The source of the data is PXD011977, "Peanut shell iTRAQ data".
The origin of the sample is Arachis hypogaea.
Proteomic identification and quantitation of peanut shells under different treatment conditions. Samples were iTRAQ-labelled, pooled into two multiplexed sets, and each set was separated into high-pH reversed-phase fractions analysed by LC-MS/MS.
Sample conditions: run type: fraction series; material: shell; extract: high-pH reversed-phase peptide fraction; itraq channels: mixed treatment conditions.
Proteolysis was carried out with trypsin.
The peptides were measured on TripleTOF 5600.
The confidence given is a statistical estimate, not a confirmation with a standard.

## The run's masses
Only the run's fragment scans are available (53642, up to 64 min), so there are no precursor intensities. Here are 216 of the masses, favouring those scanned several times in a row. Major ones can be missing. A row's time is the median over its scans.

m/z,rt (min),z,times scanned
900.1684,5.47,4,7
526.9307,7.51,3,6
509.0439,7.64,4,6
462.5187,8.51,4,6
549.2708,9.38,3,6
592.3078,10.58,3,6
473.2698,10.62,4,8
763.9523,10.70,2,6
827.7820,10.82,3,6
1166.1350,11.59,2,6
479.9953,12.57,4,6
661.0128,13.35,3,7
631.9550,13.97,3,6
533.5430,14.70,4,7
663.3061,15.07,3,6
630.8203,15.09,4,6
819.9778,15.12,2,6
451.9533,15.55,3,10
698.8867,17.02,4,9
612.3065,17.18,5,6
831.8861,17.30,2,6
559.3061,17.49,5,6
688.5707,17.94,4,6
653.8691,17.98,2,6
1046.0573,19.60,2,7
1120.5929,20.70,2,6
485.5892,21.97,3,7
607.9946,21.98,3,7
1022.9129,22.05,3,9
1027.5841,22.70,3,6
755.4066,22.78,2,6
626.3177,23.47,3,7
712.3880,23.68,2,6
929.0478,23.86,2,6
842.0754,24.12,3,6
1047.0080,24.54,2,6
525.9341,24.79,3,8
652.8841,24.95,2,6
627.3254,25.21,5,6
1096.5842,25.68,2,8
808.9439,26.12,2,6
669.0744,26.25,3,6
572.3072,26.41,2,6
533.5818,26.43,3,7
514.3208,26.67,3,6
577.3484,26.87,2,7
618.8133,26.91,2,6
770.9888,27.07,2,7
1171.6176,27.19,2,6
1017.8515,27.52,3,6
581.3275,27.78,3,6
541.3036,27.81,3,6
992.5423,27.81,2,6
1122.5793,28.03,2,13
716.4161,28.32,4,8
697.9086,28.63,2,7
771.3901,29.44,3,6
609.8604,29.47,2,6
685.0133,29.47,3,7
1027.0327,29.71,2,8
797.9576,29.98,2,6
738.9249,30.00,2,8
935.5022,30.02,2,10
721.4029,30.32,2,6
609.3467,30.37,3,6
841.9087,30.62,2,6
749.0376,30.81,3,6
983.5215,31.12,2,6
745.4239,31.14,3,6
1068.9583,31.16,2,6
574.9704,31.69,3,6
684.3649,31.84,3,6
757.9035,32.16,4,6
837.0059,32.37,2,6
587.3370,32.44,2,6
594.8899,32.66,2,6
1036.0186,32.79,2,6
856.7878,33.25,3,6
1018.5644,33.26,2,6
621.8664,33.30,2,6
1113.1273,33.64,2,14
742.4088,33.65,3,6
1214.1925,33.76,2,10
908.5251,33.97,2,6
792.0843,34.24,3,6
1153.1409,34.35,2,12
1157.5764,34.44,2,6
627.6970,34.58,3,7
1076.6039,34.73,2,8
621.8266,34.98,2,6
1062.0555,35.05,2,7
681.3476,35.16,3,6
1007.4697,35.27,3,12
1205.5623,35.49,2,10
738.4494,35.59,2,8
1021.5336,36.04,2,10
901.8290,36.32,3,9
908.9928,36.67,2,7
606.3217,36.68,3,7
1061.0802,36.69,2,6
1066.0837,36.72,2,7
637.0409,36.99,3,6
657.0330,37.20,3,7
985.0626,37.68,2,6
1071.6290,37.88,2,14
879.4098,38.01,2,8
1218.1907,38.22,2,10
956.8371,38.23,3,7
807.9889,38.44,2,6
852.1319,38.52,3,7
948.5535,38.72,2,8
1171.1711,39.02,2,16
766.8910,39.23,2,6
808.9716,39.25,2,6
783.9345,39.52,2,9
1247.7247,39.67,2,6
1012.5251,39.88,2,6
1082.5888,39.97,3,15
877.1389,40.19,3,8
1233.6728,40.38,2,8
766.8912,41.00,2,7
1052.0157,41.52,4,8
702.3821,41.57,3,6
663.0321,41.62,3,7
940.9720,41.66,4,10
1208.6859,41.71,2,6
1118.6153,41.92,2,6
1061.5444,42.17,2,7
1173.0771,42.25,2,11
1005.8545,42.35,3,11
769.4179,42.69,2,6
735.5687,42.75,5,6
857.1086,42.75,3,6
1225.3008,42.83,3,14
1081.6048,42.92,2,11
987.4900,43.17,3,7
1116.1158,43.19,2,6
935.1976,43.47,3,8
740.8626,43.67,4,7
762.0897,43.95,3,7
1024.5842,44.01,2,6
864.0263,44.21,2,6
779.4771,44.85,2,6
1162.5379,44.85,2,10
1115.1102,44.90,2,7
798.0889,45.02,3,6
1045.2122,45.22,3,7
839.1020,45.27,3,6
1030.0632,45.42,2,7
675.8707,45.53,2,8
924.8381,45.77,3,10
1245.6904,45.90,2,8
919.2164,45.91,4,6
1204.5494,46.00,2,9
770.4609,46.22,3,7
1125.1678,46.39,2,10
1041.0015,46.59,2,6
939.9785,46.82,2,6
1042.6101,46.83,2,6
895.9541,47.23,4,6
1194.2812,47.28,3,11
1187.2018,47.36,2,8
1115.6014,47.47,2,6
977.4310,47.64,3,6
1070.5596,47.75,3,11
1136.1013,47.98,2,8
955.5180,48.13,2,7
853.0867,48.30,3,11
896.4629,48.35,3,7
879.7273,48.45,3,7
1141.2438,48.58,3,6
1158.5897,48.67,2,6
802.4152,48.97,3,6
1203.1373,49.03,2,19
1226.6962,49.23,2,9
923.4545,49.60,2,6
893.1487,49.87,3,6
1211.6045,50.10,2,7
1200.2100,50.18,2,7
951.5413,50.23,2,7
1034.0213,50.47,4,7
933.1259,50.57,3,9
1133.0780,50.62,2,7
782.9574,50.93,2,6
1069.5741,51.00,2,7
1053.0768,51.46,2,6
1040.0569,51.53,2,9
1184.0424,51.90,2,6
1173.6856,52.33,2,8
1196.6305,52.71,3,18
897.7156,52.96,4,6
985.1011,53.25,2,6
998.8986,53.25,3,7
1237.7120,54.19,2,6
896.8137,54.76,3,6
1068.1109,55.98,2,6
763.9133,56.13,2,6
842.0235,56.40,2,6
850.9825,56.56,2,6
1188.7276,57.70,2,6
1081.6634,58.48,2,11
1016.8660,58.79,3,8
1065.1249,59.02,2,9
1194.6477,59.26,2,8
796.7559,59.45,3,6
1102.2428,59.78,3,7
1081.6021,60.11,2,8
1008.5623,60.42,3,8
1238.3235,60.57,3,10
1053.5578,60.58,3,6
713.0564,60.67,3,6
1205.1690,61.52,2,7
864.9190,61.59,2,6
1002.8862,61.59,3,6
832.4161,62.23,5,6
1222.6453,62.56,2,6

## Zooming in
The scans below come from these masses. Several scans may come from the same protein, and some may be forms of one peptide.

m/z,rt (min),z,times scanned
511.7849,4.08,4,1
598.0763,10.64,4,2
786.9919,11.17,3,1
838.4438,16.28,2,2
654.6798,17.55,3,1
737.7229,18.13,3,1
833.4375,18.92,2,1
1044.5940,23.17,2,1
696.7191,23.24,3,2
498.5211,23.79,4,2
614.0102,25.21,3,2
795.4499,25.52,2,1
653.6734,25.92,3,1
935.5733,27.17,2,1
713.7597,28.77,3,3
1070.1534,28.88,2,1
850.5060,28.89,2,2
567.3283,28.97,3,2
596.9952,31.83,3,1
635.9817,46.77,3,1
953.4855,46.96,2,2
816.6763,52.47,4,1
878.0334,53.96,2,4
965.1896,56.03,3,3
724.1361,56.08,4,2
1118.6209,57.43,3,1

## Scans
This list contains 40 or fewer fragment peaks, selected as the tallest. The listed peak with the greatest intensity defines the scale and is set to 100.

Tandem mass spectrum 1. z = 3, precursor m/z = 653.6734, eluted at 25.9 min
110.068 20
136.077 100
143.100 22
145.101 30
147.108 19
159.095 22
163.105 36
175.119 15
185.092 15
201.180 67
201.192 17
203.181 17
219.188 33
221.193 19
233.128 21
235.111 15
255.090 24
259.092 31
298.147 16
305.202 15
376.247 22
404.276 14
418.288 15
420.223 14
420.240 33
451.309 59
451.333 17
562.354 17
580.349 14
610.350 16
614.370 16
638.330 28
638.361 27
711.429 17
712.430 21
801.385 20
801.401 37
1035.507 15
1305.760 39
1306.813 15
Likeliest peptide: [iTRAQ8plex]-DFAYYANVPYK[iTRAQ8plex]
Assignment confidence: high, 85%
Also possible: none
Protein: Methyltransferase (Ahy_A01g003122, A0A445ESM8)
Marked peaks:
110.068 20 n/a
136.077 100 Y immonium
143.100 22 n/a
145.101 30 n/a
147.108 19 n/a
159.095 22 n/a
163.105 36 n/a
175.119 15 n/a
185.092 15 n/a
201.180 67 n/a
201.192 17 n/a
203.181 17 n/a
219.188 33 n/a
221.193 19 n/a
233.128 21 n/a
235.111 15 n/a
255.090 24 n/a
259.092 31 n/a
298.147 16 n/a
305.202 15 n/a
376.247 22 n/a
404.276 14 n/a
418.288 15 n/a
420.223 14 n/a
420.240 33 b1
451.309 59 y1
451.333 17 n/a
562.354 17 n/a
580.349 14 n/a
610.350 16 a3
614.370 16 y2
638.330 28 b3
638.361 27 n/a
711.429 17 y3
712.430 21 n/a
801.385 20 n/a
801.401 37 b4
1035.507 15 b6
1305.760 39 n/a
1306.813 15 n/a

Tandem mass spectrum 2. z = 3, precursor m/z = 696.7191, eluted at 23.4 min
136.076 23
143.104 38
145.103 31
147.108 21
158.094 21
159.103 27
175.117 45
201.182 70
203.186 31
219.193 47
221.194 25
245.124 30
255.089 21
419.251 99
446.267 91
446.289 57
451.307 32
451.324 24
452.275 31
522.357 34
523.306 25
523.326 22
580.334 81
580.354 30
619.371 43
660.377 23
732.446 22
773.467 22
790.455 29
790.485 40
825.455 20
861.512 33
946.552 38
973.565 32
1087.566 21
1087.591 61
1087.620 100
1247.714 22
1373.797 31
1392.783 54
Likeliest peptide: [iTRAQ8plex]-FAGPLATTSISTN[Deamidated]AK[iTRAQ8plex]
Assignment confidence: moderate, 75%
Also possible: [iTRAQ8plex]-FAGPLATTSISTNAK[iTRAQ8plex] selected as M+1 (very low, 10%)
The extra dalton could be deamidation or an isotope peak.
Protein: Plastid lipid-associated protein/fibrillin conserved domain-containing protein (Ahy_A04g021162, A0A445DJV5)
Marked peaks for the leading candidate:
136.076 23 n/a
143.104 38 n/a
145.103 31 n/a
147.108 21 n/a
158.094 21 n/a
159.103 27 n/a
175.117 45 n/a
201.182 70 n/a
203.186 31 n/a
219.193 47 n/a
221.194 25 n/a
245.124 30 n/a
255.089 21 n/a
419.251 99 n/a
446.267 91 n/a
446.289 57 n/a
451.307 32 n/a
451.324 24 y1
452.275 31 b1
522.357 34 y2
523.306 25 n/a
523.326 22 b2
580.334 81 b3
580.354 30 n/a
619.371 43 y3-H2O
660.377 23 n/a
732.446 22 n/a
773.467 22 n/a
790.455 29 n/a
790.485 40 b5
825.455 20 y5
861.512 33 b6
946.552 38 n/a
973.565 32 n/a
1087.566 21 n/a
1087.591 61 n/a
1087.620 100 n/a
1247.714 22 n/a
1373.797 31 n/a
1392.783 54 n/a

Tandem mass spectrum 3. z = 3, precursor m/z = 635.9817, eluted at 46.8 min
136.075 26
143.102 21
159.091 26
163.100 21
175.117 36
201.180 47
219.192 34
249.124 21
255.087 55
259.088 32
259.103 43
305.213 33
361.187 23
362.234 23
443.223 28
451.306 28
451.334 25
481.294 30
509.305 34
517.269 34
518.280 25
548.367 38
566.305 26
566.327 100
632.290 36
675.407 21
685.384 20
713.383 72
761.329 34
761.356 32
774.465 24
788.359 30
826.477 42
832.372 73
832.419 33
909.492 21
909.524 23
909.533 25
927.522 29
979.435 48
Likeliest peptide: [iTRAQ8plex]-GFGFITFAEDGVADR
Assignment confidence: very high, 99%
Also possible: none
Protein: RRM domain-containing protein (Ahy_A09g043591, A0A445BIM5)
Marked peaks:
136.075 26 n/a
143.102 21 n/a
159.091 26 n/a
163.100 21 n/a
175.117 36 y1
201.180 47 n/a
219.192 34 n/a
249.124 21 int. TF
255.087 55 n/a
259.088 32 n/a
259.103 43 n/a
305.213 33 n/a
361.187 23 y3
362.234 23 b1
443.223 28 y4-NH3
451.306 28 n/a
451.334 25 n/a
481.294 30 n/a
509.305 34 b2
517.269 34 y5
518.280 25 n/a
548.367 38 n/a
566.305 26 n/a
566.327 100 b3
632.290 36 y6
675.407 21 n/a
685.384 20 n/a
713.383 72 b4
761.329 34 y7
761.356 32 n/a
774.465 24 n/a
788.359 30 n/a
826.477 42 b5
832.372 73 y8
832.419 33 n/a
909.492 21 n/a
909.524 23 b6-H2O
909.533 25 n/a
927.522 29 b6
979.435 48 y9

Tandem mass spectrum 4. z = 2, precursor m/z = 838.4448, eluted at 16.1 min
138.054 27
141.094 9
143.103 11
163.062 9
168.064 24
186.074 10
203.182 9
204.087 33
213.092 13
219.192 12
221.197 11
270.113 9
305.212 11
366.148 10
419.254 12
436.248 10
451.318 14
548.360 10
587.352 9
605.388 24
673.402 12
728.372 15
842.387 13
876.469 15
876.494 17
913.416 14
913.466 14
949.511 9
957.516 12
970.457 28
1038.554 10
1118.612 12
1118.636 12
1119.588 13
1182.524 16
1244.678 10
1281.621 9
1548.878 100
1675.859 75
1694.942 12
Likeliest peptide: unknown

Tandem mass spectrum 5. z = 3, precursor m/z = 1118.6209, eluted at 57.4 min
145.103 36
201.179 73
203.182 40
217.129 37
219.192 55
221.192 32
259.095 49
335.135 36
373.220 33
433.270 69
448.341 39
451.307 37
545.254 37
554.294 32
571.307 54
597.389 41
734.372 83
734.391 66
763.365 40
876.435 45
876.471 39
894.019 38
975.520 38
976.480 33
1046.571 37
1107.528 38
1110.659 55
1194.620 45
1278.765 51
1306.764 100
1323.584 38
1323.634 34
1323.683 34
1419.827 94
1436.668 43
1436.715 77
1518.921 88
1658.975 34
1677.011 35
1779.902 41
Likeliest peptide: [iTRAQ8plex]-QMNK[iTRAQ8plex]PVIVASQLLESMIEYPTPTR
Assignment confidence: high, 90%
Also possible: none
Protein: Pyruvate kinase (Ahy_A09g043544, A0A445BII9)
Marked peaks:
145.103 36 n/a
201.179 73 n/a
203.182 40 n/a
217.129 37 n/a
219.192 55 n/a
221.192 32 n/a
259.095 49 n/a
335.135 36 n/a
373.220 33 y3
433.270 69 b1
448.341 39 n/a
451.307 37 n/a
545.254 37 n/a
554.294 32 y5-NH3
571.307 54 n/a
597.389 41 n/a
734.372 83 n/a
734.391 66 y6
763.365 40 n/a
876.435 45 n/a
876.471 39 n/a
894.019 38 b11-H2O++
975.520 38 n/a
976.480 33 n/a
1046.571 37 n/a
1107.528 38 n/a
1110.659 55 b4
1194.620 45 n/a
1278.765 51 n/a
1306.764 100 b6
1323.584 38 n/a
1323.634 34 y11
1323.683 34 n/a
1419.827 94 n/a
1436.668 43 n/a
1436.715 77 y12
1518.921 88 b8
1658.975 34 b10-H2O
1677.011 35 b10
1779.902 41 n/a

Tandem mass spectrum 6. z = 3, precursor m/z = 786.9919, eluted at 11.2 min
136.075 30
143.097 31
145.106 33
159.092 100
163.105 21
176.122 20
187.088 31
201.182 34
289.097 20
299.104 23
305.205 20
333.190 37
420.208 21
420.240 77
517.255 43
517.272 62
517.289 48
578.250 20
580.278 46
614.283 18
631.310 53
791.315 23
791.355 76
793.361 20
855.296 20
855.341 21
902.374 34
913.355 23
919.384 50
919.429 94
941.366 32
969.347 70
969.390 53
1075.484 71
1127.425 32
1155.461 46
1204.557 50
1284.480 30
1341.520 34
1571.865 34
Likeliest peptide: [iTRAQ8plex]-DC[Carbamidomethyl]C[Carbamidomethyl]DGGWEGVQC[Carbamidomethyl]NPSTGR
Assignment confidence: very high, 99%
Also possible: none
Protein: Leucine-rich repeat-containing N-terminal plant-type domain-containing protein (Ahy_A09g041847, A0A445BDY6)
Marked peaks:
136.075 30 n/a
143.097 31 n/a
145.106 33 n/a
159.092 100 W immonium
163.105 21 n/a
176.122 20 n/a
187.088 31 n/a
201.182 34 n/a
289.097 20 int. QC[Carbamidomethyl]
299.104 23 n/a
305.205 20 n/a
333.190 37 y3
420.208 21 n/a
420.240 77 b1
517.255 43 n/a
517.272 62 y5
517.289 48 n/a
578.250 20 n/a
580.278 46 b2
614.283 18 y6-NH3
631.310 53 y6
791.315 23 n/a
791.355 76 y7
793.361 20 n/a
855.296 20 n/a
855.341 21 b4
902.374 34 y8-NH3
913.355 23 n/a
919.384 50 n/a
919.429 94 n/a
941.366 32 n/a
969.347 70 n/a
969.390 53 b6
1075.484 71 y10
1127.425 32 n/a
1155.461 46 b7
1204.557 50 y11
1284.480 30 b8
1341.520 34 b9
1571.865 34 n/a

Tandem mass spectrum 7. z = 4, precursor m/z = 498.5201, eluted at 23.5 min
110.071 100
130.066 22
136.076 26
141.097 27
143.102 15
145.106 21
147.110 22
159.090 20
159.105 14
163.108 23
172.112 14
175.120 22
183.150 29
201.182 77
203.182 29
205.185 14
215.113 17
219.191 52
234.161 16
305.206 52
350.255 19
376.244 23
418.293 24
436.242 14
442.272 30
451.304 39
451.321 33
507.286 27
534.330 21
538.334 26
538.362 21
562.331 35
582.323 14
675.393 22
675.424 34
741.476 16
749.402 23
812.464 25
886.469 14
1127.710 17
Likeliest peptide: [iTRAQ8plex]-AWLHVLGEDQSK[iTRAQ8plex]
Assignment confidence: high, 90%
Also possible: none
Protein: Prolyl endopeptidase (Ahy_B09g099617, A0A444XV98)
Marked peaks:
110.071 100 H immonium
130.066 22 n/a
136.076 26 n/a
141.097 27 n/a
143.102 15 n/a
145.106 21 n/a
147.110 22 n/a
159.090 20 W immonium
159.105 14 n/a
163.108 23 n/a
172.112 14 n/a
175.120 22 n/a
183.150 29 n/a
201.182 77 n/a
203.182 29 n/a
205.185 14 n/a
215.113 17 n/a
219.191 52 n/a
234.161 16 n/a
305.206 52 n/a
350.255 19 n/a
376.244 23 b1
418.293 24 n/a
436.242 14 n/a
442.272 30 n/a
451.304 39 n/a
451.321 33 y1
507.286 27 n/a
534.330 21 a2
538.334 26 n/a
538.362 21 n/a
562.331 35 b2
582.323 14 n/a
675.393 22 n/a
675.424 34 b3
741.476 16 n/a
749.402 23 n/a
812.464 25 b4
886.469 14 n/a
1127.710 17 n/a

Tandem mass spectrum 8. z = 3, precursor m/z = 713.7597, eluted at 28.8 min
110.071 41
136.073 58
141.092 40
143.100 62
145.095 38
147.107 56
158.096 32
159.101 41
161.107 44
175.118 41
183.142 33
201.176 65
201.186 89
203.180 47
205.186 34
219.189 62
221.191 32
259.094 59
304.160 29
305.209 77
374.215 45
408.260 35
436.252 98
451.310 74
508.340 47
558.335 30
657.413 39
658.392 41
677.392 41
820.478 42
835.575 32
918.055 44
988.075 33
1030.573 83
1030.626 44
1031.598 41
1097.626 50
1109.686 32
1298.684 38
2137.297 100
Likeliest peptide: [iTRAQ8plex]-MIAGK[iTRAQ8plex]PLYVALAQR
Assignment confidence: very high, 99%
Also possible: none
Protein: Polyadenylate-binding protein (Ahy_A06g030930, A0A445CXW8)
Marked peaks:
110.071 41 n/a
136.073 58 Y immonium
141.092 40 n/a
143.100 62 n/a
145.095 38 n/a
147.107 56 n/a
158.096 32 n/a
159.101 41 n/a
161.107 44 n/a
175.118 41 y1
183.142 33 n/a
201.176 65 n/a
201.186 89 n/a
203.180 47 n/a
205.186 34 n/a
219.189 62 n/a
221.191 32 n/a
259.094 59 n/a
304.160 29 n/a
305.209 77 n/a
374.215 45 y3
408.260 35 a1
436.252 98 b1
451.310 74 n/a
508.340 47 n/a
558.335 30 y5
657.413 39 y6
658.392 41 n/a
677.392 41 b4
820.478 42 y7
835.575 32 n/a
918.055 44 n/a
988.075 33 n/a
1030.573 83 n/a
1030.626 44 n/a
1031.598 41 n/a
1097.626 50 n/a
1109.686 32 b5
1298.684 38 n/a
2137.297 100 n/a

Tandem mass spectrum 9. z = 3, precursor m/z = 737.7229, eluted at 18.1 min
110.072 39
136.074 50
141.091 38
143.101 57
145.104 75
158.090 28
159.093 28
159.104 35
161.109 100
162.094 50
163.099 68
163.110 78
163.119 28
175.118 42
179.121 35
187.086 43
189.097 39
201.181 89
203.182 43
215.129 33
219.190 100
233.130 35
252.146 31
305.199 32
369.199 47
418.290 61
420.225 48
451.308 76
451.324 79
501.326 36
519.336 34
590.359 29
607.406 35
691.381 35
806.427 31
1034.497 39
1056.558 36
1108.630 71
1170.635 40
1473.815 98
Likeliest peptide: [iTRAQ8plex]-DLGTDGGNVLENN[Deamidated]GVK[iTRAQ8plex]
Assignment confidence: low, 55%
Also possible: [iTRAQ8plex]-DLGTDGGNVLENNGVK[iTRAQ8plex] selected as M+1 (very low, 5%)
The extra dalton could be deamidation or an isotope peak.
Protein: DEK-C domain-containing protein (Ahy_B01g052075, A0A445ANN6), if the peptide is right
Marked peaks for the leading candidate:
110.072 39 n/a
136.074 50 n/a
141.091 38 n/a
143.101 57 n/a
145.104 75 n/a
158.090 28 n/a
159.093 28 n/a
159.104 35 n/a
161.109 100 n/a
162.094 50 n/a
163.099 68 n/a
163.110 78 n/a
163.119 28 n/a
175.118 42 n/a
179.121 35 n/a
187.086 43 n/a
189.097 39 n/a
201.181 89 n/a
203.182 43 n/a
215.129 33 n/a
219.190 100 n/a
233.130 35 n/a
252.146 31 n/a
305.199 32 n/a
369.199 47 n/a
418.290 61 n/a
420.225 48 n/a
451.308 76 n/a
451.324 79 y1
501.326 36 n/a
519.336 34 n/a
590.359 29 n/a
607.406 35 y3
691.381 35 b4
806.427 31 b5
1034.497 39 b8
1056.558 36 n/a
1108.630 71 n/a
1170.635 40 n/a
1473.815 98 n/a

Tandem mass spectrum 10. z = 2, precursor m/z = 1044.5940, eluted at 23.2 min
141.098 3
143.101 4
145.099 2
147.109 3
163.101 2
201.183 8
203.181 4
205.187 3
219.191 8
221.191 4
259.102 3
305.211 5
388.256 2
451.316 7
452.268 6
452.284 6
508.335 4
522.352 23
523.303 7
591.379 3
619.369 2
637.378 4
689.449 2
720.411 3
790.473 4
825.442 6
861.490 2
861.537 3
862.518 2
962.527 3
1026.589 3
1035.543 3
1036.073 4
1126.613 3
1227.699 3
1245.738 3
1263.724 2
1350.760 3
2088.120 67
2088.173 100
Likeliest peptide: [iTRAQ8plex]-FAGPLATTSISTN[Deamidated]AK[iTRAQ8plex]
Assignment confidence: high, 95%
Also possible: none
Protein: Plastid lipid-associated protein/fibrillin conserved domain-containing protein (Ahy_A04g021162, A0A445DJV5)
Marked peaks:
141.098 3 n/a
143.101 4 n/a
145.099 2 n/a
147.109 3 n/a
163.101 2 n/a
201.183 8 n/a
203.181 4 n/a
205.187 3 n/a
219.191 8 n/a
221.191 4 n/a
259.102 3 n/a
305.211 5 whole tag
388.256 2 n/a
451.316 7 y1
452.268 6 n/a
452.284 6 b1
508.335 4 n/a
522.352 23 y2
523.303 7 n/a
591.379 3 n/a
619.369 2 y3-H2O
637.378 4 y3
689.449 2 n/a
720.411 3 y4-H2O
790.473 4 b5
825.442 6 n/a
861.490 2 n/a
861.537 3 n/a
862.518 2 n/a
962.527 3 n/a
1026.589 3 n/a
1035.543 3 n/a
1036.073 4 p-NH3++
1126.613 3 y8
1227.699 3 n/a
1245.738 3 n/a
1263.724 2 b10
1350.760 3 b11
2088.120 67 n/a
2088.173 100 p

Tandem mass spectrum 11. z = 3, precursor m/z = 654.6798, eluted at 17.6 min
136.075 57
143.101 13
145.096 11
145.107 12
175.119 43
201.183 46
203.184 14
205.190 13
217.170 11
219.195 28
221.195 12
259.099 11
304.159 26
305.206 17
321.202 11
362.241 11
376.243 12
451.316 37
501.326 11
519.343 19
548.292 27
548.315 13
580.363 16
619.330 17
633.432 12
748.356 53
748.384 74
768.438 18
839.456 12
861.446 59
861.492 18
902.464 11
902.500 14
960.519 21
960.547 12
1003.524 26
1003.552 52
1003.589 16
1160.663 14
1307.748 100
Likeliest peptide: [iTRAQ8plex]-AGDAEIVYASTEK[iTRAQ8plex]
Assignment confidence: very high, 99%
Also possible: none
Protein: UDP-glucose 4-epimerase (Ahy_A05g024723, A0A445D6H5)
Marked peaks:
136.075 57 Y immonium
143.101 13 n/a
145.096 11 n/a
145.107 12 n/a
175.119 43 n/a
201.183 46 n/a
203.184 14 n/a
205.190 13 n/a
217.170 11 n/a
219.195 28 n/a
221.195 12 n/a
259.099 11 n/a
304.159 26 n/a
305.206 17 n/a
321.202 11 n/a
362.241 11 n/a
376.243 12 b1
451.316 37 y1
501.326 11 n/a
519.343 19 n/a
548.292 27 b3
548.315 13 n/a
580.363 16 y2
619.330 17 b4
633.432 12 n/a
748.356 53 n/a
748.384 74 b5
768.438 18 y4
839.456 12 y5
861.446 59 b6
861.492 18 n/a
902.464 11 n/a
902.500 14 n/a
960.519 21 b7
960.547 12 n/a
1003.524 26 n/a
1003.552 52 n/a
1003.589 16 n/a
1160.663 14 n/a
1307.748 100 n/a

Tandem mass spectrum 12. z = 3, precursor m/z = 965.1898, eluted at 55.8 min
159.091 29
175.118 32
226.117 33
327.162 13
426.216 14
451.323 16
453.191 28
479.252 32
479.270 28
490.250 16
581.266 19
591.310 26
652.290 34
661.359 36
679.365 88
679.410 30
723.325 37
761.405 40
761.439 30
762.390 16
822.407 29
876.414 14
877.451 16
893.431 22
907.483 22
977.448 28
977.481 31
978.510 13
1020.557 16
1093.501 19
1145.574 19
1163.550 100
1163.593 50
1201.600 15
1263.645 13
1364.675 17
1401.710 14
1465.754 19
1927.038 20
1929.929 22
Likeliest peptide: [iTRAQ8plex]-TMLGEALYPLVDQLEHDAAAK[iTRAQ8plex]
Assignment confidence: low, 60%
Also possible: none
Protein: Polyadenylate-binding protein (Ahy_A06g030930, A0A445CXW8), if the peptide is right
Marked peaks:
159.091 29 n/a
175.118 32 n/a
226.117 33 n/a
327.162 13 n/a
426.216 14 n/a
451.323 16 y1
453.191 28 n/a
479.252 32 n/a
479.270 28 n/a
490.250 16 n/a
581.266 19 n/a
591.310 26 n/a
652.290 34 n/a
661.359 36 n/a
679.365 88 n/a
679.410 30 n/a
723.325 37 n/a
761.405 40 n/a
761.439 30 y5-H2O
762.390 16 n/a
822.407 29 n/a
876.414 14 n/a
877.451 16 n/a
893.431 22 n/a
907.483 22 b6
977.448 28 n/a
977.481 31 n/a
978.510 13 n/a
1020.557 16 b7
1093.501 19 n/a
1145.574 19 n/a
1163.550 100 n/a
1163.593 50 n/a
1201.600 15 n/a
1263.645 13 n/a
1364.675 17 n/a
1401.710 14 y10
1465.754 19 n/a
1927.038 20 n/a
1929.929 22 n/a

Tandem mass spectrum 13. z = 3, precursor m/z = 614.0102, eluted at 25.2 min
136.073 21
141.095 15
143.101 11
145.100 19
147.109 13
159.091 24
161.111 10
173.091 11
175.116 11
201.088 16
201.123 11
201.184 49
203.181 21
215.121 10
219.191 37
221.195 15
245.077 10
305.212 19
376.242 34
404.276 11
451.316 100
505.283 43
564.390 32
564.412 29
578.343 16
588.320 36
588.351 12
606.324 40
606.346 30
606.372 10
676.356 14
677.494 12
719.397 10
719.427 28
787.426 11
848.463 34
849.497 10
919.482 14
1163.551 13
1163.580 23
Likeliest peptide: [iTRAQ8plex]-AETIEAEDLLK[iTRAQ8plex]
Assignment confidence: very high, 99%
Also possible: none
Protein: 5'-nucleotidase domain-containing protein (Ahy_A01g000554, A0A445EKR7)
Marked peaks:
136.073 21 n/a
141.095 15 n/a
143.101 11 n/a
145.100 19 n/a
147.109 13 n/a
159.091 24 n/a
161.111 10 n/a
173.091 11 n/a
175.116 11 n/a
201.088 16 n/a
201.123 11 n/a
201.184 49 n/a
203.181 21 n/a
215.121 10 n/a
219.191 37 n/a
221.195 15 n/a
245.077 10 n/a
305.212 19 whole tag
376.242 34 n/a
404.276 11 n/a
451.316 100 y1
505.283 43 b2
564.390 32 n/a
564.412 29 y2
578.343 16 a3
588.320 36 b3-H2O
588.351 12 n/a
606.324 40 n/a
606.346 30 b3
606.372 10 n/a
676.356 14 n/a
677.494 12 y3
719.397 10 n/a
719.427 28 b4
787.426 11 n/a
848.463 34 b5
849.497 10 n/a
919.482 14 n/a
1163.551 13 n/a
1163.580 23 b8

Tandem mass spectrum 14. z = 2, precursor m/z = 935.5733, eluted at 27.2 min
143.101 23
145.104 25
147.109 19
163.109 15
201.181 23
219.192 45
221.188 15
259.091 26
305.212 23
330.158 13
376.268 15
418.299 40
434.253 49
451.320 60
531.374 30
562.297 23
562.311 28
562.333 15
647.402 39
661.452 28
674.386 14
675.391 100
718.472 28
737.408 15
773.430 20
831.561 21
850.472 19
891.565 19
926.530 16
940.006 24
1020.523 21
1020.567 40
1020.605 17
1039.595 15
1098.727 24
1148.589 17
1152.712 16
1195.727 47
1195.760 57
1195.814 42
Likeliest peptide: [iTRAQ8plex]-EQLPPGILGPIK[iTRAQ8plex]
Assignment confidence: very high, 99%
Also possible: none
Protein: Sialidase domain-containing protein (Ahy_B01g055118, A0A445AV55)
Marked peaks:
143.101 23 n/a
145.104 25 n/a
147.109 19 n/a
163.109 15 n/a
201.181 23 n/a
219.192 45 n/a
221.188 15 n/a
259.091 26 n/a
305.212 23 whole tag
330.158 13 n/a
376.268 15 n/a
418.299 40 n/a
434.253 49 b1
451.320 60 y1
531.374 30 n/a
562.297 23 n/a
562.311 28 b2
562.333 15 n/a
647.402 39 a3
661.452 28 y3
674.386 14 n/a
675.391 100 b3
718.472 28 y4
737.408 15 n/a
773.430 20 n/a
831.561 21 y5
850.472 19 n/a
891.565 19 n/a
926.530 16 b6
940.006 24 n/a
1020.523 21 n/a
1020.567 40 n/a
1020.605 17 n/a
1039.595 15 b7
1098.727 24 y8
1148.589 17 n/a
1152.712 16 b8
1195.727 47 n/a
1195.760 57 y9
1195.814 42 n/a

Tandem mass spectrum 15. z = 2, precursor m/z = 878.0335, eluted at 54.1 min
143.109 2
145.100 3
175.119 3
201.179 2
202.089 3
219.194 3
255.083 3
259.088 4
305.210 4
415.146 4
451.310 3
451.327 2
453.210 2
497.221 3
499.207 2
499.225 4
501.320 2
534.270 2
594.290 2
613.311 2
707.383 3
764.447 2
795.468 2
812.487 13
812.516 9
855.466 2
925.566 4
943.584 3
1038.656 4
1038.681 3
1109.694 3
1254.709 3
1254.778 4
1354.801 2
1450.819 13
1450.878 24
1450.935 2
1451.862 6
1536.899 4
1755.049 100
Likeliest peptide: [iTRAQ8plex]-PVTDLLPLIASGVR
Assignment confidence: moderate, 80%
Also possible: none
Protein: Uncharacterized protein (Ahy_A04g017076, A0A445D9V9), if the peptide is right
Marked peaks:
143.109 2 n/a
145.100 3 n/a
175.119 3 y1
201.179 2 n/a
202.089 3 n/a
219.194 3 n/a
255.083 3 n/a
259.088 4 n/a
305.210 4 whole tag
415.146 4 n/a
451.310 3 n/a
451.327 2 n/a
453.210 2 n/a
497.221 3 n/a
499.207 2 n/a
499.225 4 n/a
501.320 2 b2
534.270 2 n/a
594.290 2 n/a
613.311 2 n/a
707.383 3 n/a
764.447 2 n/a
795.468 2 y8-NH3
812.487 13 y8
812.516 9 n/a
855.466 2 n/a
925.566 4 y9
943.584 3 b6
1038.656 4 y10
1038.681 3 n/a
1109.694 3 n/a
1254.709 3 y12
1254.778 4 n/a
1354.801 2 n/a
1450.819 13 n/a
1450.878 24 n/a
1450.935 2 n/a
1451.862 6 n/a
1536.899 4 n/a
1755.049 100 p

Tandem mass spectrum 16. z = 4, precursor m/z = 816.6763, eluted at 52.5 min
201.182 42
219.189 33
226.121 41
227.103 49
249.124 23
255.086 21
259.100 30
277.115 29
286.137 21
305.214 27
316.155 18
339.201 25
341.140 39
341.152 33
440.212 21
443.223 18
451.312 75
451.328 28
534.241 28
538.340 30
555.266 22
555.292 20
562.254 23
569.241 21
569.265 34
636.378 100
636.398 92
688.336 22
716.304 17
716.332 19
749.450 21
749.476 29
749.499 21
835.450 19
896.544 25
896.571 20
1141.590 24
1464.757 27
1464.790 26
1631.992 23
Likeliest peptide: FEEGVIGTPQLTDSLVIPENVEFLGQK[iTRAQ8plex]
Assignment confidence: high, 90%
Also possible: none
Protein: Plastid lipid-associated protein/fibrillin conserved domain-containing protein (Ahy_A04g021162, A0A445DJV5)
Marked peaks:
201.182 42 n/a
219.189 33 n/a
226.121 41 n/a
227.103 49 n/a
249.124 23 a2
255.086 21 n/a
259.100 30 n/a
277.115 29 b2
286.137 21 int. EGV
305.214 27 n/a
316.155 18 n/a
339.201 25 int. PQL
341.140 39 int. PEN
341.152 33 n/a
440.212 21 int. PENV
443.223 18 n/a
451.312 75 y1
451.328 28 n/a
534.241 28 n/a
538.340 30 n/a
555.266 22 n/a
555.292 20 n/a
562.254 23 b5
569.241 21 n/a
569.265 34 n/a
636.378 100 n/a
636.398 92 y3
688.336 22 n/a
716.304 17 n/a
716.332 19 n/a
749.450 21 n/a
749.476 29 y4
749.499 21 n/a
835.450 19 n/a
896.544 25 y5
896.571 20 n/a
1141.590 24 n/a
1464.757 27 n/a
1464.790 26 y10
1631.992 23 n/a

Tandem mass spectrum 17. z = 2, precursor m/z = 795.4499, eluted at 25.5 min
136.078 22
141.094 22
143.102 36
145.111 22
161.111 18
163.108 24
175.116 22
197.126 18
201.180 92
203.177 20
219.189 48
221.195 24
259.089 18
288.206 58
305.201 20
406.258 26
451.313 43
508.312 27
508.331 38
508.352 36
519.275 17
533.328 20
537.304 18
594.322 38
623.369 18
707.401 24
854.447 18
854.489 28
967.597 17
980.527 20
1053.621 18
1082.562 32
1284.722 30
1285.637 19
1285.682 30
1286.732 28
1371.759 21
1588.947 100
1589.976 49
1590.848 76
Likeliest peptide: [iTRAQ8plex]-TMGLFIDGK[iTRAQ8plex]
Assignment confidence: very high, 99%
Also possible: none
Protein: Mitochondrial glycoprotein (Ahy_A07g031283, A0A445C3F6)
Marked peaks:
136.078 22 n/a
141.094 22 n/a
143.102 36 n/a
145.111 22 n/a
161.111 18 n/a
163.108 24 n/a
175.116 22 n/a
197.126 18 n/a
201.180 92 n/a
203.177 20 n/a
219.189 48 n/a
221.195 24 n/a
259.089 18 n/a
288.206 58 n/a
305.201 20 n/a
406.258 26 b1
451.313 43 y1
508.312 27 n/a
508.331 38 y2
508.352 36 n/a
519.275 17 n/a
533.328 20 n/a
537.304 18 b2
594.322 38 b3
623.369 18 y3
707.401 24 b4
854.447 18 n/a
854.489 28 b5
967.597 17 n/a
980.527 20 n/a
1053.621 18 y7
1082.562 32 n/a
1284.722 30 n/a
1285.637 19 n/a
1285.682 30 n/a
1286.732 28 n/a
1371.759 21 n/a
1588.947 100 n/a
1589.976 49 n/a
1590.848 76 n/a

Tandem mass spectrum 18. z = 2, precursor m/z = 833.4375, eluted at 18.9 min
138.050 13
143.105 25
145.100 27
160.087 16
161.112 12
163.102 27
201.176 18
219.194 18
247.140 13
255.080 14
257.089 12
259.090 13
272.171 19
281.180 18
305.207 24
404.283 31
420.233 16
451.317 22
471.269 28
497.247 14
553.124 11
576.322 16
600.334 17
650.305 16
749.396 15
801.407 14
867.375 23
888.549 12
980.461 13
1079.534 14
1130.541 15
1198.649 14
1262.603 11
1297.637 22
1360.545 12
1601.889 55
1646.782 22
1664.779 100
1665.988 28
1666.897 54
Likeliest peptide: [iTRAQ8plex]-VGDELVVDGGM[Oxidation]VR
Assignment confidence: high, 90%
Also possible: none
Protein: Pyruvate kinase (Ahy_A09g043544, A0A445BII9)
Marked peaks:
138.050 13 n/a
143.105 25 n/a
145.100 27 n/a
160.087 16 n/a
161.112 12 n/a
163.102 27 n/a
201.176 18 n/a
219.194 18 n/a
247.140 13 n/a
255.080 14 n/a
257.089 12 n/a
259.090 13 n/a
272.171 19 n/a
281.180 18 n/a
305.207 24 n/a
404.283 31 b1
420.233 16 n/a
451.317 22 n/a
471.269 28 y5-CH4SO
497.247 14 n/a
553.124 11 n/a
576.322 16 b3
600.334 17 n/a
650.305 16 y6
749.396 15 n/a
801.407 14 n/a
867.375 23 n/a
888.549 12 n/a
980.461 13 n/a
1079.534 14 n/a
1130.541 15 n/a
1198.649 14 n/a
1262.603 11 y12
1297.637 22 n/a
1360.545 12 n/a
1601.889 55 n/a
1646.782 22 n/a
1664.779 100 n/a
1665.988 28 n/a
1666.897 54 n/a

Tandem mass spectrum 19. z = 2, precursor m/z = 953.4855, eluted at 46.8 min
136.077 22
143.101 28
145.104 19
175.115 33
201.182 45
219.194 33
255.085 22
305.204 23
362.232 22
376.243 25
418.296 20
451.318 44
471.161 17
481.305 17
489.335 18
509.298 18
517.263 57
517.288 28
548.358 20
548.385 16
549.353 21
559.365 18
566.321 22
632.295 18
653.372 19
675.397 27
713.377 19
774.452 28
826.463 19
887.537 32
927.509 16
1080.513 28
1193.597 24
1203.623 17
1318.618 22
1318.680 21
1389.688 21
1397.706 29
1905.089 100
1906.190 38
The same neutral mass as scan 3, in a different charge state and at about the same time. Recurring here: that scan's b2, b3, b4, b5, b6, y1, y5 and y6.
Likeliest peptide: [iTRAQ8plex]-GFGFITFAEDGVADR
Assignment confidence: very high, 99%
Also possible: none
Protein: RRM domain-containing protein (Ahy_A09g043591, A0A445BIM5)
Marked peaks:
136.077 22 n/a
143.101 28 n/a
145.104 19 n/a
175.115 33 y1
201.182 45 n/a
219.194 33 n/a
255.085 22 n/a
305.204 23 n/a
362.232 22 b1
376.243 25 n/a
418.296 20 n/a
451.318 44 n/a
471.161 17 n/a
481.305 17 a2
489.335 18 n/a
509.298 18 b2
517.263 57 y5
517.288 28 n/a
548.358 20 n/a
548.385 16 n/a
549.353 21 n/a
559.365 18 n/a
566.321 22 b3
632.295 18 y6
653.372 19 n/a
675.397 27 n/a
713.377 19 b4
774.452 28 n/a
826.463 19 b5
887.537 32 n/a
927.509 16 b6
1080.513 28 y10
1193.597 24 y11
1203.623 17 n/a
1318.618 22 n/a
1318.680 21 n/a
1389.688 21 b10
1397.706 29 n/a
1905.089 100 n/a
1906.190 38 n/a

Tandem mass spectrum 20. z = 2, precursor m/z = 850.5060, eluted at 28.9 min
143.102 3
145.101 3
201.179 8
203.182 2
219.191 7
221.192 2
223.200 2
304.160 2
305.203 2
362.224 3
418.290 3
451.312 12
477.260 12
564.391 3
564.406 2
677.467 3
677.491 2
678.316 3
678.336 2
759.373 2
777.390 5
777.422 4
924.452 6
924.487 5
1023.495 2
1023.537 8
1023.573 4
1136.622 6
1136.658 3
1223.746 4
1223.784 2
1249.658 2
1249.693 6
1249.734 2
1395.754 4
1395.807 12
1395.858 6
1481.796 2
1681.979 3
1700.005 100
Likeliest peptide: [iTRAQ8plex]-GDGGSVFVLIK[iTRAQ8plex]
Assignment confidence: very high, 99%
Also possible: none
Protein: Plastid lipid-associated protein/fibrillin conserved domain-containing protein (Ahy_A04g021162, A0A445DJV5)
Marked peaks:
143.102 3 n/a
145.101 3 n/a
201.179 8 n/a
203.182 2 n/a
219.191 7 n/a
221.192 2 n/a
223.200 2 n/a
304.160 2 n/a
305.203 2 n/a
362.224 3 n/a
418.290 3 n/a
451.312 12 y1
477.260 12 b2
564.391 3 n/a
564.406 2 y2
677.467 3 n/a
677.491 2 y3
678.316 3 n/a
678.336 2 b5
759.373 2 n/a
777.390 5 b6
777.422 4 n/a
924.452 6 n/a
924.487 5 b7
1023.495 2 n/a
1023.537 8 b8
1023.573 4 n/a
1136.622 6 b9
1136.658 3 n/a
1223.746 4 n/a
1223.784 2 y9
1249.658 2 n/a
1249.693 6 b10
1249.734 2 n/a
1395.754 4 n/a
1395.807 12 n/a
1395.858 6 n/a
1481.796 2 n/a
1681.979 3 n/a
1700.005 100 n/a

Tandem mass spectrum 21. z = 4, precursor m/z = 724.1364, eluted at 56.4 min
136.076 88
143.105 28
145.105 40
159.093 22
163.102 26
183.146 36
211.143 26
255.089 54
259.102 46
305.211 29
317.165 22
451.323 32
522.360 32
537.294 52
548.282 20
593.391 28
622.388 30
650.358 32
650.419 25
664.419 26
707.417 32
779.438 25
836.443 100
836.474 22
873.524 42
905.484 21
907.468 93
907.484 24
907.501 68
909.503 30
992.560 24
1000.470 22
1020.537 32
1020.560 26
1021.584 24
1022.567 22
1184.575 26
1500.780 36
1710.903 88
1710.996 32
Likeliest peptide: [iTRAQ8plex]-TMLGEALYPLVDQLEHDAAAK[iTRAQ8plex]
Assignment confidence: very high, 99%
Also possible: none
Protein: Polyadenylate-binding protein (Ahy_A06g030930, A0A445CXW8)
Marked peaks:
136.076 88 Y immonium
143.105 28 n/a
145.105 40 n/a
159.093 22 n/a
163.102 26 n/a
183.146 36 int. PL-CO
211.143 26 int. PL
255.089 54 n/a
259.102 46 n/a
305.211 29 whole tag
317.165 22 n/a
451.323 32 y1
522.360 32 y2
537.294 52 b2
548.282 20 n/a
593.391 28 y3
622.388 30 a3
650.358 32 n/a
650.419 25 n/a
664.419 26 y4
707.417 32 b4
779.438 25 y5
836.443 100 b5
836.474 22 n/a
873.524 42 n/a
905.484 21 n/a
907.468 93 n/a
907.484 24 b6
907.501 68 n/a
909.503 30 n/a
992.560 24 n/a
1000.470 22 n/a
1020.537 32 n/a
1020.560 26 b7
1021.584 24 n/a
1022.567 22 n/a
1184.575 26 n/a
1500.780 36 y11
1710.903 88 y13
1710.996 32 n/a

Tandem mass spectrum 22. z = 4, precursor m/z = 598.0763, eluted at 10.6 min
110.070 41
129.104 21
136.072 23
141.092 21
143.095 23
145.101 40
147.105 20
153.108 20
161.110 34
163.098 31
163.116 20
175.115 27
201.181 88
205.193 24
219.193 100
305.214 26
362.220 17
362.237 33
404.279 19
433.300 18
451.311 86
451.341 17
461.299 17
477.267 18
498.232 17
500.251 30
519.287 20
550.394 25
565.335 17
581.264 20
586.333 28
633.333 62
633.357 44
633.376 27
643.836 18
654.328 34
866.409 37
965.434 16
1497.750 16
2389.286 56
Likeliest peptide: [iTRAQ8plex]-GVGDERPRDPDEVLVK[iTRAQ8plex]
Assignment confidence: very high, 99%
Also possible: none
Protein: peptidylprolyl isomerase (Ahy_A06g030833, A0A445CXL3)
Marked peaks:
110.070 41 n/a
129.104 21 n/a
136.072 23 n/a
141.092 21 n/a
143.095 23 n/a
145.101 40 n/a
147.105 20 n/a
153.108 20 n/a
161.110 34 n/a
163.098 31 n/a
163.116 20 n/a
175.115 27 n/a
201.181 88 n/a
205.193 24 n/a
219.193 100 n/a
305.214 26 whole tag
362.220 17 n/a
362.237 33 b1
404.279 19 n/a
433.300 18 a2
451.311 86 y1
451.341 17 n/a
461.299 17 b2
477.267 18 n/a
498.232 17 int. DERP
500.251 30 b11+++
519.287 20 n/a
550.394 25 y2
565.335 17 n/a
581.264 20 int. PRDPD
586.333 28 b8++
633.333 62 n/a
633.357 44 b4
633.376 27 n/a
643.836 18 b9++
654.328 34 n/a
866.409 37 n/a
965.434 16 n/a
1497.750 16 n/a
2389.286 56 n/a

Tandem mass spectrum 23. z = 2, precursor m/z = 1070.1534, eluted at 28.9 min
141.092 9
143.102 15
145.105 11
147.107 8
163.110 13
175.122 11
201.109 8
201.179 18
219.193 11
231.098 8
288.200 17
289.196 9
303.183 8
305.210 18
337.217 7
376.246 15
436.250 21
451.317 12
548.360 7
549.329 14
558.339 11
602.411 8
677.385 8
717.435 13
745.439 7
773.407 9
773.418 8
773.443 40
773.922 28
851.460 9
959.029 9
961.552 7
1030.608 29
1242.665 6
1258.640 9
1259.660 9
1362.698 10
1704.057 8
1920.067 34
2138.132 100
Same neutral mass as scan 8, at another charge and at about the same time. Recurring here: that scan's b1, b4, y1 and y5.
Likeliest peptide: [iTRAQ8plex]-MIAGK[iTRAQ8plex]PLYVALAQR
Assignment confidence: very high, 99%
Also possible: none
Protein: Polyadenylate-binding protein (Ahy_A06g030930, A0A445CXW8)
Marked peaks:
141.092 9 n/a
143.102 15 n/a
145.105 11 n/a
147.107 8 n/a
163.110 13 n/a
175.122 11 y1
201.109 8 n/a
201.179 18 n/a
219.193 11 n/a
231.098 8 n/a
288.200 17 n/a
289.196 9 n/a
303.183 8 y2
305.210 18 n/a
337.217 7 n/a
376.246 15 n/a
436.250 21 b1
451.317 12 n/a
548.360 7 n/a
549.329 14 b2
558.339 11 y5
602.411 8 n/a
677.385 8 b4
717.435 13 n/a
745.439 7 n/a
773.407 9 n/a
773.418 8 n/a
773.443 40 n/a
773.922 28 n/a
851.460 9 n/a
959.029 9 n/a
961.552 7 n/a
1030.608 29 y9
1242.665 6 n/a
1258.640 9 n/a
1259.660 9 n/a
1362.698 10 n/a
1704.057 8 y13
1920.067 34 n/a
2138.132 100 n/a

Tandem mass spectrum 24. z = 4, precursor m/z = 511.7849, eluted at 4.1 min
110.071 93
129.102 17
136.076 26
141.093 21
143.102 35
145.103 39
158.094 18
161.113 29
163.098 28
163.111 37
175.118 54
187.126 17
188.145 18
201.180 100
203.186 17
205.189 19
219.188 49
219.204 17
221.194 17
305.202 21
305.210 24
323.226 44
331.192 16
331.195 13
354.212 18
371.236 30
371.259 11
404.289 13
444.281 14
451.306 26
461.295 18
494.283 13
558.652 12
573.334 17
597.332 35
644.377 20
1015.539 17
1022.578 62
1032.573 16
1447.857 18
Likeliest peptide: [iTRAQ8plex]-REAPAGEK[iTRAQ8plex]PEPVR
Assignment confidence: high, 90%
Also possible: none
Protein: Protein FAR1-RELATED SEQUENCE (Ahy_A06g026381, A0A445CKC1)
Marked peaks:
110.071 93 n/a
129.102 17 n/a
136.076 26 n/a
141.093 21 n/a
143.102 35 n/a
145.103 39 n/a
158.094 18 y1-NH3
161.113 29 n/a
163.098 28 n/a
163.111 37 n/a
175.118 54 y1
187.126 17 n/a
188.145 18 n/a
201.180 100 n/a
203.186 17 n/a
205.189 19 n/a
219.188 49 n/a
219.204 17 n/a
221.194 17 n/a
305.202 21 n/a
305.210 24 whole tag
323.226 44 n/a
331.192 16 n/a
331.195 13 b3++
354.212 18 y3-NH3
371.236 30 y3
371.259 11 n/a
404.289 13 n/a
444.281 14 n/a
451.306 26 n/a
461.295 18 n/a
494.283 13 n/a
558.652 12 b10+++
573.334 17 b2-NH3
597.332 35 y5
644.377 20 b3-NH3
1015.539 17 b7
1022.578 62 n/a
1032.573 16 n/a
1447.857 18 b8

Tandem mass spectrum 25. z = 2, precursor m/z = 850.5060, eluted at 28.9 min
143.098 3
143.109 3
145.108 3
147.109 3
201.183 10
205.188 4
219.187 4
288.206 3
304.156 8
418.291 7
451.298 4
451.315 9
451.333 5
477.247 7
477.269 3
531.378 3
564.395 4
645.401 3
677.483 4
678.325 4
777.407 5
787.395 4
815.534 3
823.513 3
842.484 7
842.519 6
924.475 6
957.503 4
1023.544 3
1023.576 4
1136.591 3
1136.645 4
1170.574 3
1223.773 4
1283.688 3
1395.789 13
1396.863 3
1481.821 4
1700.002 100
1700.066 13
The same precursor as scan 20 and at about the same time. Recurring here: that scan's b6, b7, b8, b9, y1, y2, y3 and y9.
Likeliest peptide: [iTRAQ8plex]-GDGGSVFVLIK[iTRAQ8plex]
Assignment confidence: very high, 99%
Also possible: none
Protein: Plastid lipid-associated protein/fibrillin conserved domain-containing protein (Ahy_A04g021162, A0A445DJV5)
Marked peaks:
143.098 3 n/a
143.109 3 n/a
145.108 3 n/a
147.109 3 n/a
201.183 10 n/a
205.188 4 n/a
219.187 4 n/a
288.206 3 n/a
304.156 8 n/a
418.291 7 n/a
451.298 4 n/a
451.315 9 y1
451.333 5 n/a
477.247 7 n/a
477.269 3 b2
531.378 3 n/a
564.395 4 y2
645.401 3 n/a
677.483 4 y3
678.325 4 b5
777.407 5 b6
787.395 4 n/a
815.534 3 n/a
823.513 3 n/a
842.484 7 n/a
842.519 6 n/a
924.475 6 b7
957.503 4 n/a
1023.544 3 b8
1023.576 4 n/a
1136.591 3 n/a
1136.645 4 b9
1170.574 3 n/a
1223.773 4 y9
1283.688 3 n/a
1395.789 13 n/a
1396.863 3 n/a
1481.821 4 n/a
1700.002 100 n/a
1700.066 13 n/a

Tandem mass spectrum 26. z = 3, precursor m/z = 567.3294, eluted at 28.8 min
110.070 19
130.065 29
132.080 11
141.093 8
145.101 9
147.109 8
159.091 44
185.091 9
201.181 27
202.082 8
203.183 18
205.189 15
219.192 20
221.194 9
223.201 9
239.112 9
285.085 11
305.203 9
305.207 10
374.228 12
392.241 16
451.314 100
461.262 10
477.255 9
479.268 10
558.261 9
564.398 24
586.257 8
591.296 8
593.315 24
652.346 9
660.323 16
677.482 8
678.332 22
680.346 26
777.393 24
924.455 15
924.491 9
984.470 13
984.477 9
The same neutral mass as scan 20, in a different charge state and at about the same time. Shared peaks include that scan's b2, b5, b6, y1, y2 and y3.
Likeliest peptide: [iTRAQ8plex]-GDGGSVFVLIK[iTRAQ8plex]
Assignment confidence: very high, 99%
Also possible: none
Protein: Plastid lipid-associated protein/fibrillin conserved domain-containing protein (Ahy_A04g021162, A0A445DJV5)
Marked peaks:
110.070 19 n/a
130.065 29 n/a
132.080 11 n/a
141.093 8 n/a
145.101 9 n/a
147.109 8 n/a
159.091 44 n/a
185.091 9 n/a
201.181 27 n/a
202.082 8 int. GGS
203.183 18 n/a
205.189 15 n/a
219.192 20 n/a
221.194 9 n/a
223.201 9 n/a
239.112 9 n/a
285.085 11 n/a
305.203 9 n/a
305.207 10 n/a
374.228 12 n/a
392.241 16 n/a
451.314 100 y1
461.262 10 n/a
477.255 9 b2
479.268 10 n/a
558.261 9 n/a
564.398 24 y2
586.257 8 n/a
591.296 8 b4
593.315 24 n/a
652.346 9 n/a
660.323 16 b5-H2O
677.482 8 y3
678.332 22 b5
680.346 26 n/a
777.393 24 b6
924.455 15 b7
924.491 9 n/a
984.470 13 n/a
984.477 9 n/a

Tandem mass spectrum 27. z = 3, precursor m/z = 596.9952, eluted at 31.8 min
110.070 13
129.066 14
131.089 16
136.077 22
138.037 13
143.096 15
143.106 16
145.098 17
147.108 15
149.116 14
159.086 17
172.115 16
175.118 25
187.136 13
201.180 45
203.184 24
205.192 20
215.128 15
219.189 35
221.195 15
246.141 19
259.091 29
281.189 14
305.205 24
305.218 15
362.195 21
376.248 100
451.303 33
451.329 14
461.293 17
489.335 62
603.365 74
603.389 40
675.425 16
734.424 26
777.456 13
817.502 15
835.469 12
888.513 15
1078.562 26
Likeliest peptide: [iTRAQ8plex]-ALNMTNELK[iTRAQ8plex]F
Assignment confidence: very high, 99%
Also possible: none
Protein: Prolyl endopeptidase (Ahy_B09g099617, A0A444XV98)
Marked peaks:
110.070 13 n/a
129.066 14 n/a
131.089 16 n/a
136.077 22 n/a
138.037 13 n/a
143.096 15 n/a
143.106 16 n/a
145.098 17 n/a
147.108 15 n/a
149.116 14 n/a
159.086 17 n/a
172.115 16 n/a
175.118 25 n/a
187.136 13 n/a
201.180 45 n/a
203.184 24 n/a
205.192 20 n/a
215.128 15 n/a
219.189 35 n/a
221.195 15 n/a
246.141 19 n/a
259.091 29 n/a
281.189 14 n/a
305.205 24 n/a
305.218 15 n/a
362.195 21 n/a
376.248 100 b1
451.303 33 n/a
451.329 14 n/a
461.293 17 n/a
489.335 62 b2
603.365 74 b3
603.389 40 n/a
675.425 16 n/a
734.424 26 b4
777.456 13 n/a
817.502 15 n/a
835.469 12 b5
888.513 15 n/a
1078.562 26 b7

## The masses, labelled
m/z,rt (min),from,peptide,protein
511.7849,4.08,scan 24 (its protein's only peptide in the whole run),[iTRAQ8plex]-REAPAGEK[iTRAQ8plex]PEPVR,Protein FAR1-RELATED SEQUENCE (A0A445CKC1) (rests on one peptide)
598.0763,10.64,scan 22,[iTRAQ8plex]-GVGDERPRDPDEVLVK[iTRAQ8plex],peptidylprolyl isomerase (A0A445CXL3)
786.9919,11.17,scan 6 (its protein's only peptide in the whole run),[iTRAQ8plex]-DC[Carbamidomethyl]C[Carbamidomethyl]DGGWEGVQC[Carbamidomethyl]NPSTGR,Leucine-rich repeat-containing N-terminal plant-type domain-containing protein (A0A445BDY6) (rests on one peptide)
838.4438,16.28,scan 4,unlabelled,-
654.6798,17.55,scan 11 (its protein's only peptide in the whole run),[iTRAQ8plex]-AGDAEIVYASTEK[iTRAQ8plex],UDP-glucose 4-epimerase (A0A445D6H5) (rests on one peptide)
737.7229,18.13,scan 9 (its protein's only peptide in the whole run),[iTRAQ8plex]-DLGTDGGNVLENN[Deamidated]GVK[iTRAQ8plex] (uncertain),"DEK-C domain-containing protein (A0A445ANN6), if the peptide is right (rests on one peptide)"
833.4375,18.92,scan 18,[iTRAQ8plex]-VGDELVVDGGM[Oxidation]VR,Pyruvate kinase (A0A445BII9)
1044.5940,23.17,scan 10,[iTRAQ8plex]-FAGPLATTSISTN[Deamidated]AK[iTRAQ8plex],Plastid lipid-associated protein/fibrillin conserved domain-containing protein (A0A445DJV5)
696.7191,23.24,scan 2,[iTRAQ8plex]-FAGPLATTSISTN[Deamidated]AK[iTRAQ8plex] (uncertain),Plastid lipid-associated protein/fibrillin conserved domain-containing protein (A0A445DJV5)
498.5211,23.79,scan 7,[iTRAQ8plex]-AWLHVLGEDQSK[iTRAQ8plex],Prolyl endopeptidase (A0A444XV98)
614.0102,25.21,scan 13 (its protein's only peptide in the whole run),[iTRAQ8plex]-AETIEAEDLLK[iTRAQ8plex],5'-nucleotidase domain-containing protein (A0A445EKR7) (rests on one peptide)
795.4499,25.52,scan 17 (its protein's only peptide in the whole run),[iTRAQ8plex]-TMGLFIDGK[iTRAQ8plex],Mitochondrial glycoprotein (A0A445C3F6) (rests on one peptide)
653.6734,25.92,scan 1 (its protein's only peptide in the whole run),[iTRAQ8plex]-DFAYYANVPYK[iTRAQ8plex],Methyltransferase (A0A445ESM8) (rests on one peptide)
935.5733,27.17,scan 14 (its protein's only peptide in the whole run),[iTRAQ8plex]-EQLPPGILGPIK[iTRAQ8plex],Sialidase domain-containing protein (A0A445AV55) (rests on one peptide)
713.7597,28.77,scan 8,[iTRAQ8plex]-MIAGK[iTRAQ8plex]PLYVALAQR,Polyadenylate-binding protein (A0A445CXW8)
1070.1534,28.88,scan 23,[iTRAQ8plex]-MIAGK[iTRAQ8plex]PLYVALAQR,Polyadenylate-binding protein (A0A445CXW8)
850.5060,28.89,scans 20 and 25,[iTRAQ8plex]-GDGGSVFVLIK[iTRAQ8plex],Plastid lipid-associated protein/fibrillin conserved domain-containing protein (A0A445DJV5)
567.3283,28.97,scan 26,[iTRAQ8plex]-GDGGSVFVLIK[iTRAQ8plex],Plastid lipid-associated protein/fibrillin conserved domain-containing protein (A0A445DJV5)
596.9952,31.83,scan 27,[iTRAQ8plex]-ALNMTNELK[iTRAQ8plex]F,Prolyl endopeptidase (A0A444XV98)
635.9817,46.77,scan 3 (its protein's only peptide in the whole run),[iTRAQ8plex]-GFGFITFAEDGVADR,RRM domain-containing protein (A0A445BIM5) (rests on one peptide)
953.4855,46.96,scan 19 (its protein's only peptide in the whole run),[iTRAQ8plex]-GFGFITFAEDGVADR,RRM domain-containing protein (A0A445BIM5) (rests on one peptide)
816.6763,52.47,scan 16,FEEGVIGTPQLTDSLVIPENVEFLGQK[iTRAQ8plex],Plastid lipid-associated protein/fibrillin conserved domain-containing protein (A0A445DJV5)
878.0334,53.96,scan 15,[iTRAQ8plex]-PVTDLLPLIASGVR (uncertain),"Uncharacterized protein (A0A445D9V9), if the peptide is right"
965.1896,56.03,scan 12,[iTRAQ8plex]-TMLGEALYPLVDQLEHDAAAK[iTRAQ8plex] (uncertain),"Polyadenylate-binding protein (A0A445CXW8), if the peptide is right"
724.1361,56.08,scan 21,[iTRAQ8plex]-TMLGEALYPLVDQLEHDAAAK[iTRAQ8plex],Polyadenylate-binding protein (A0A445CXW8)
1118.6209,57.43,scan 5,[iTRAQ8plex]-QMNK[iTRAQ8plex]PVIVASQLLESMIEYPTPTR,Pyruvate kinase (A0A445BII9)

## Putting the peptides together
- Scans 2, 10, 16, 20, 25 and 26: 3 peptides of Plastid lipid-associated protein/fibrillin conserved domain-containing protein (Ahy_A04g021162, A0A445DJV5). These scans cover residues 183-197, 210-236 and 293-303 of its 310 residues.
- Scans 5 and 18: 2 peptides of Pyruvate kinase (Ahy_A09g043544, A0A445BII9). These scans cover residues 265-277 and 423-446 of its 626 residues.
- Scans 7 and 27: 2 peptides of Prolyl endopeptidase (Ahy_B09g099617, A0A444XV98). These scans cover residues 283-294 and 767-776 of its 776 residues.
- Scans 8, 21 and 23: 2 peptides of Polyadenylate-binding protein (Ahy_A06g030930, A0A445CXW8). These scans cover residues 388-401 and 580-600 of its 659 residues. Scan 12 may belong here too.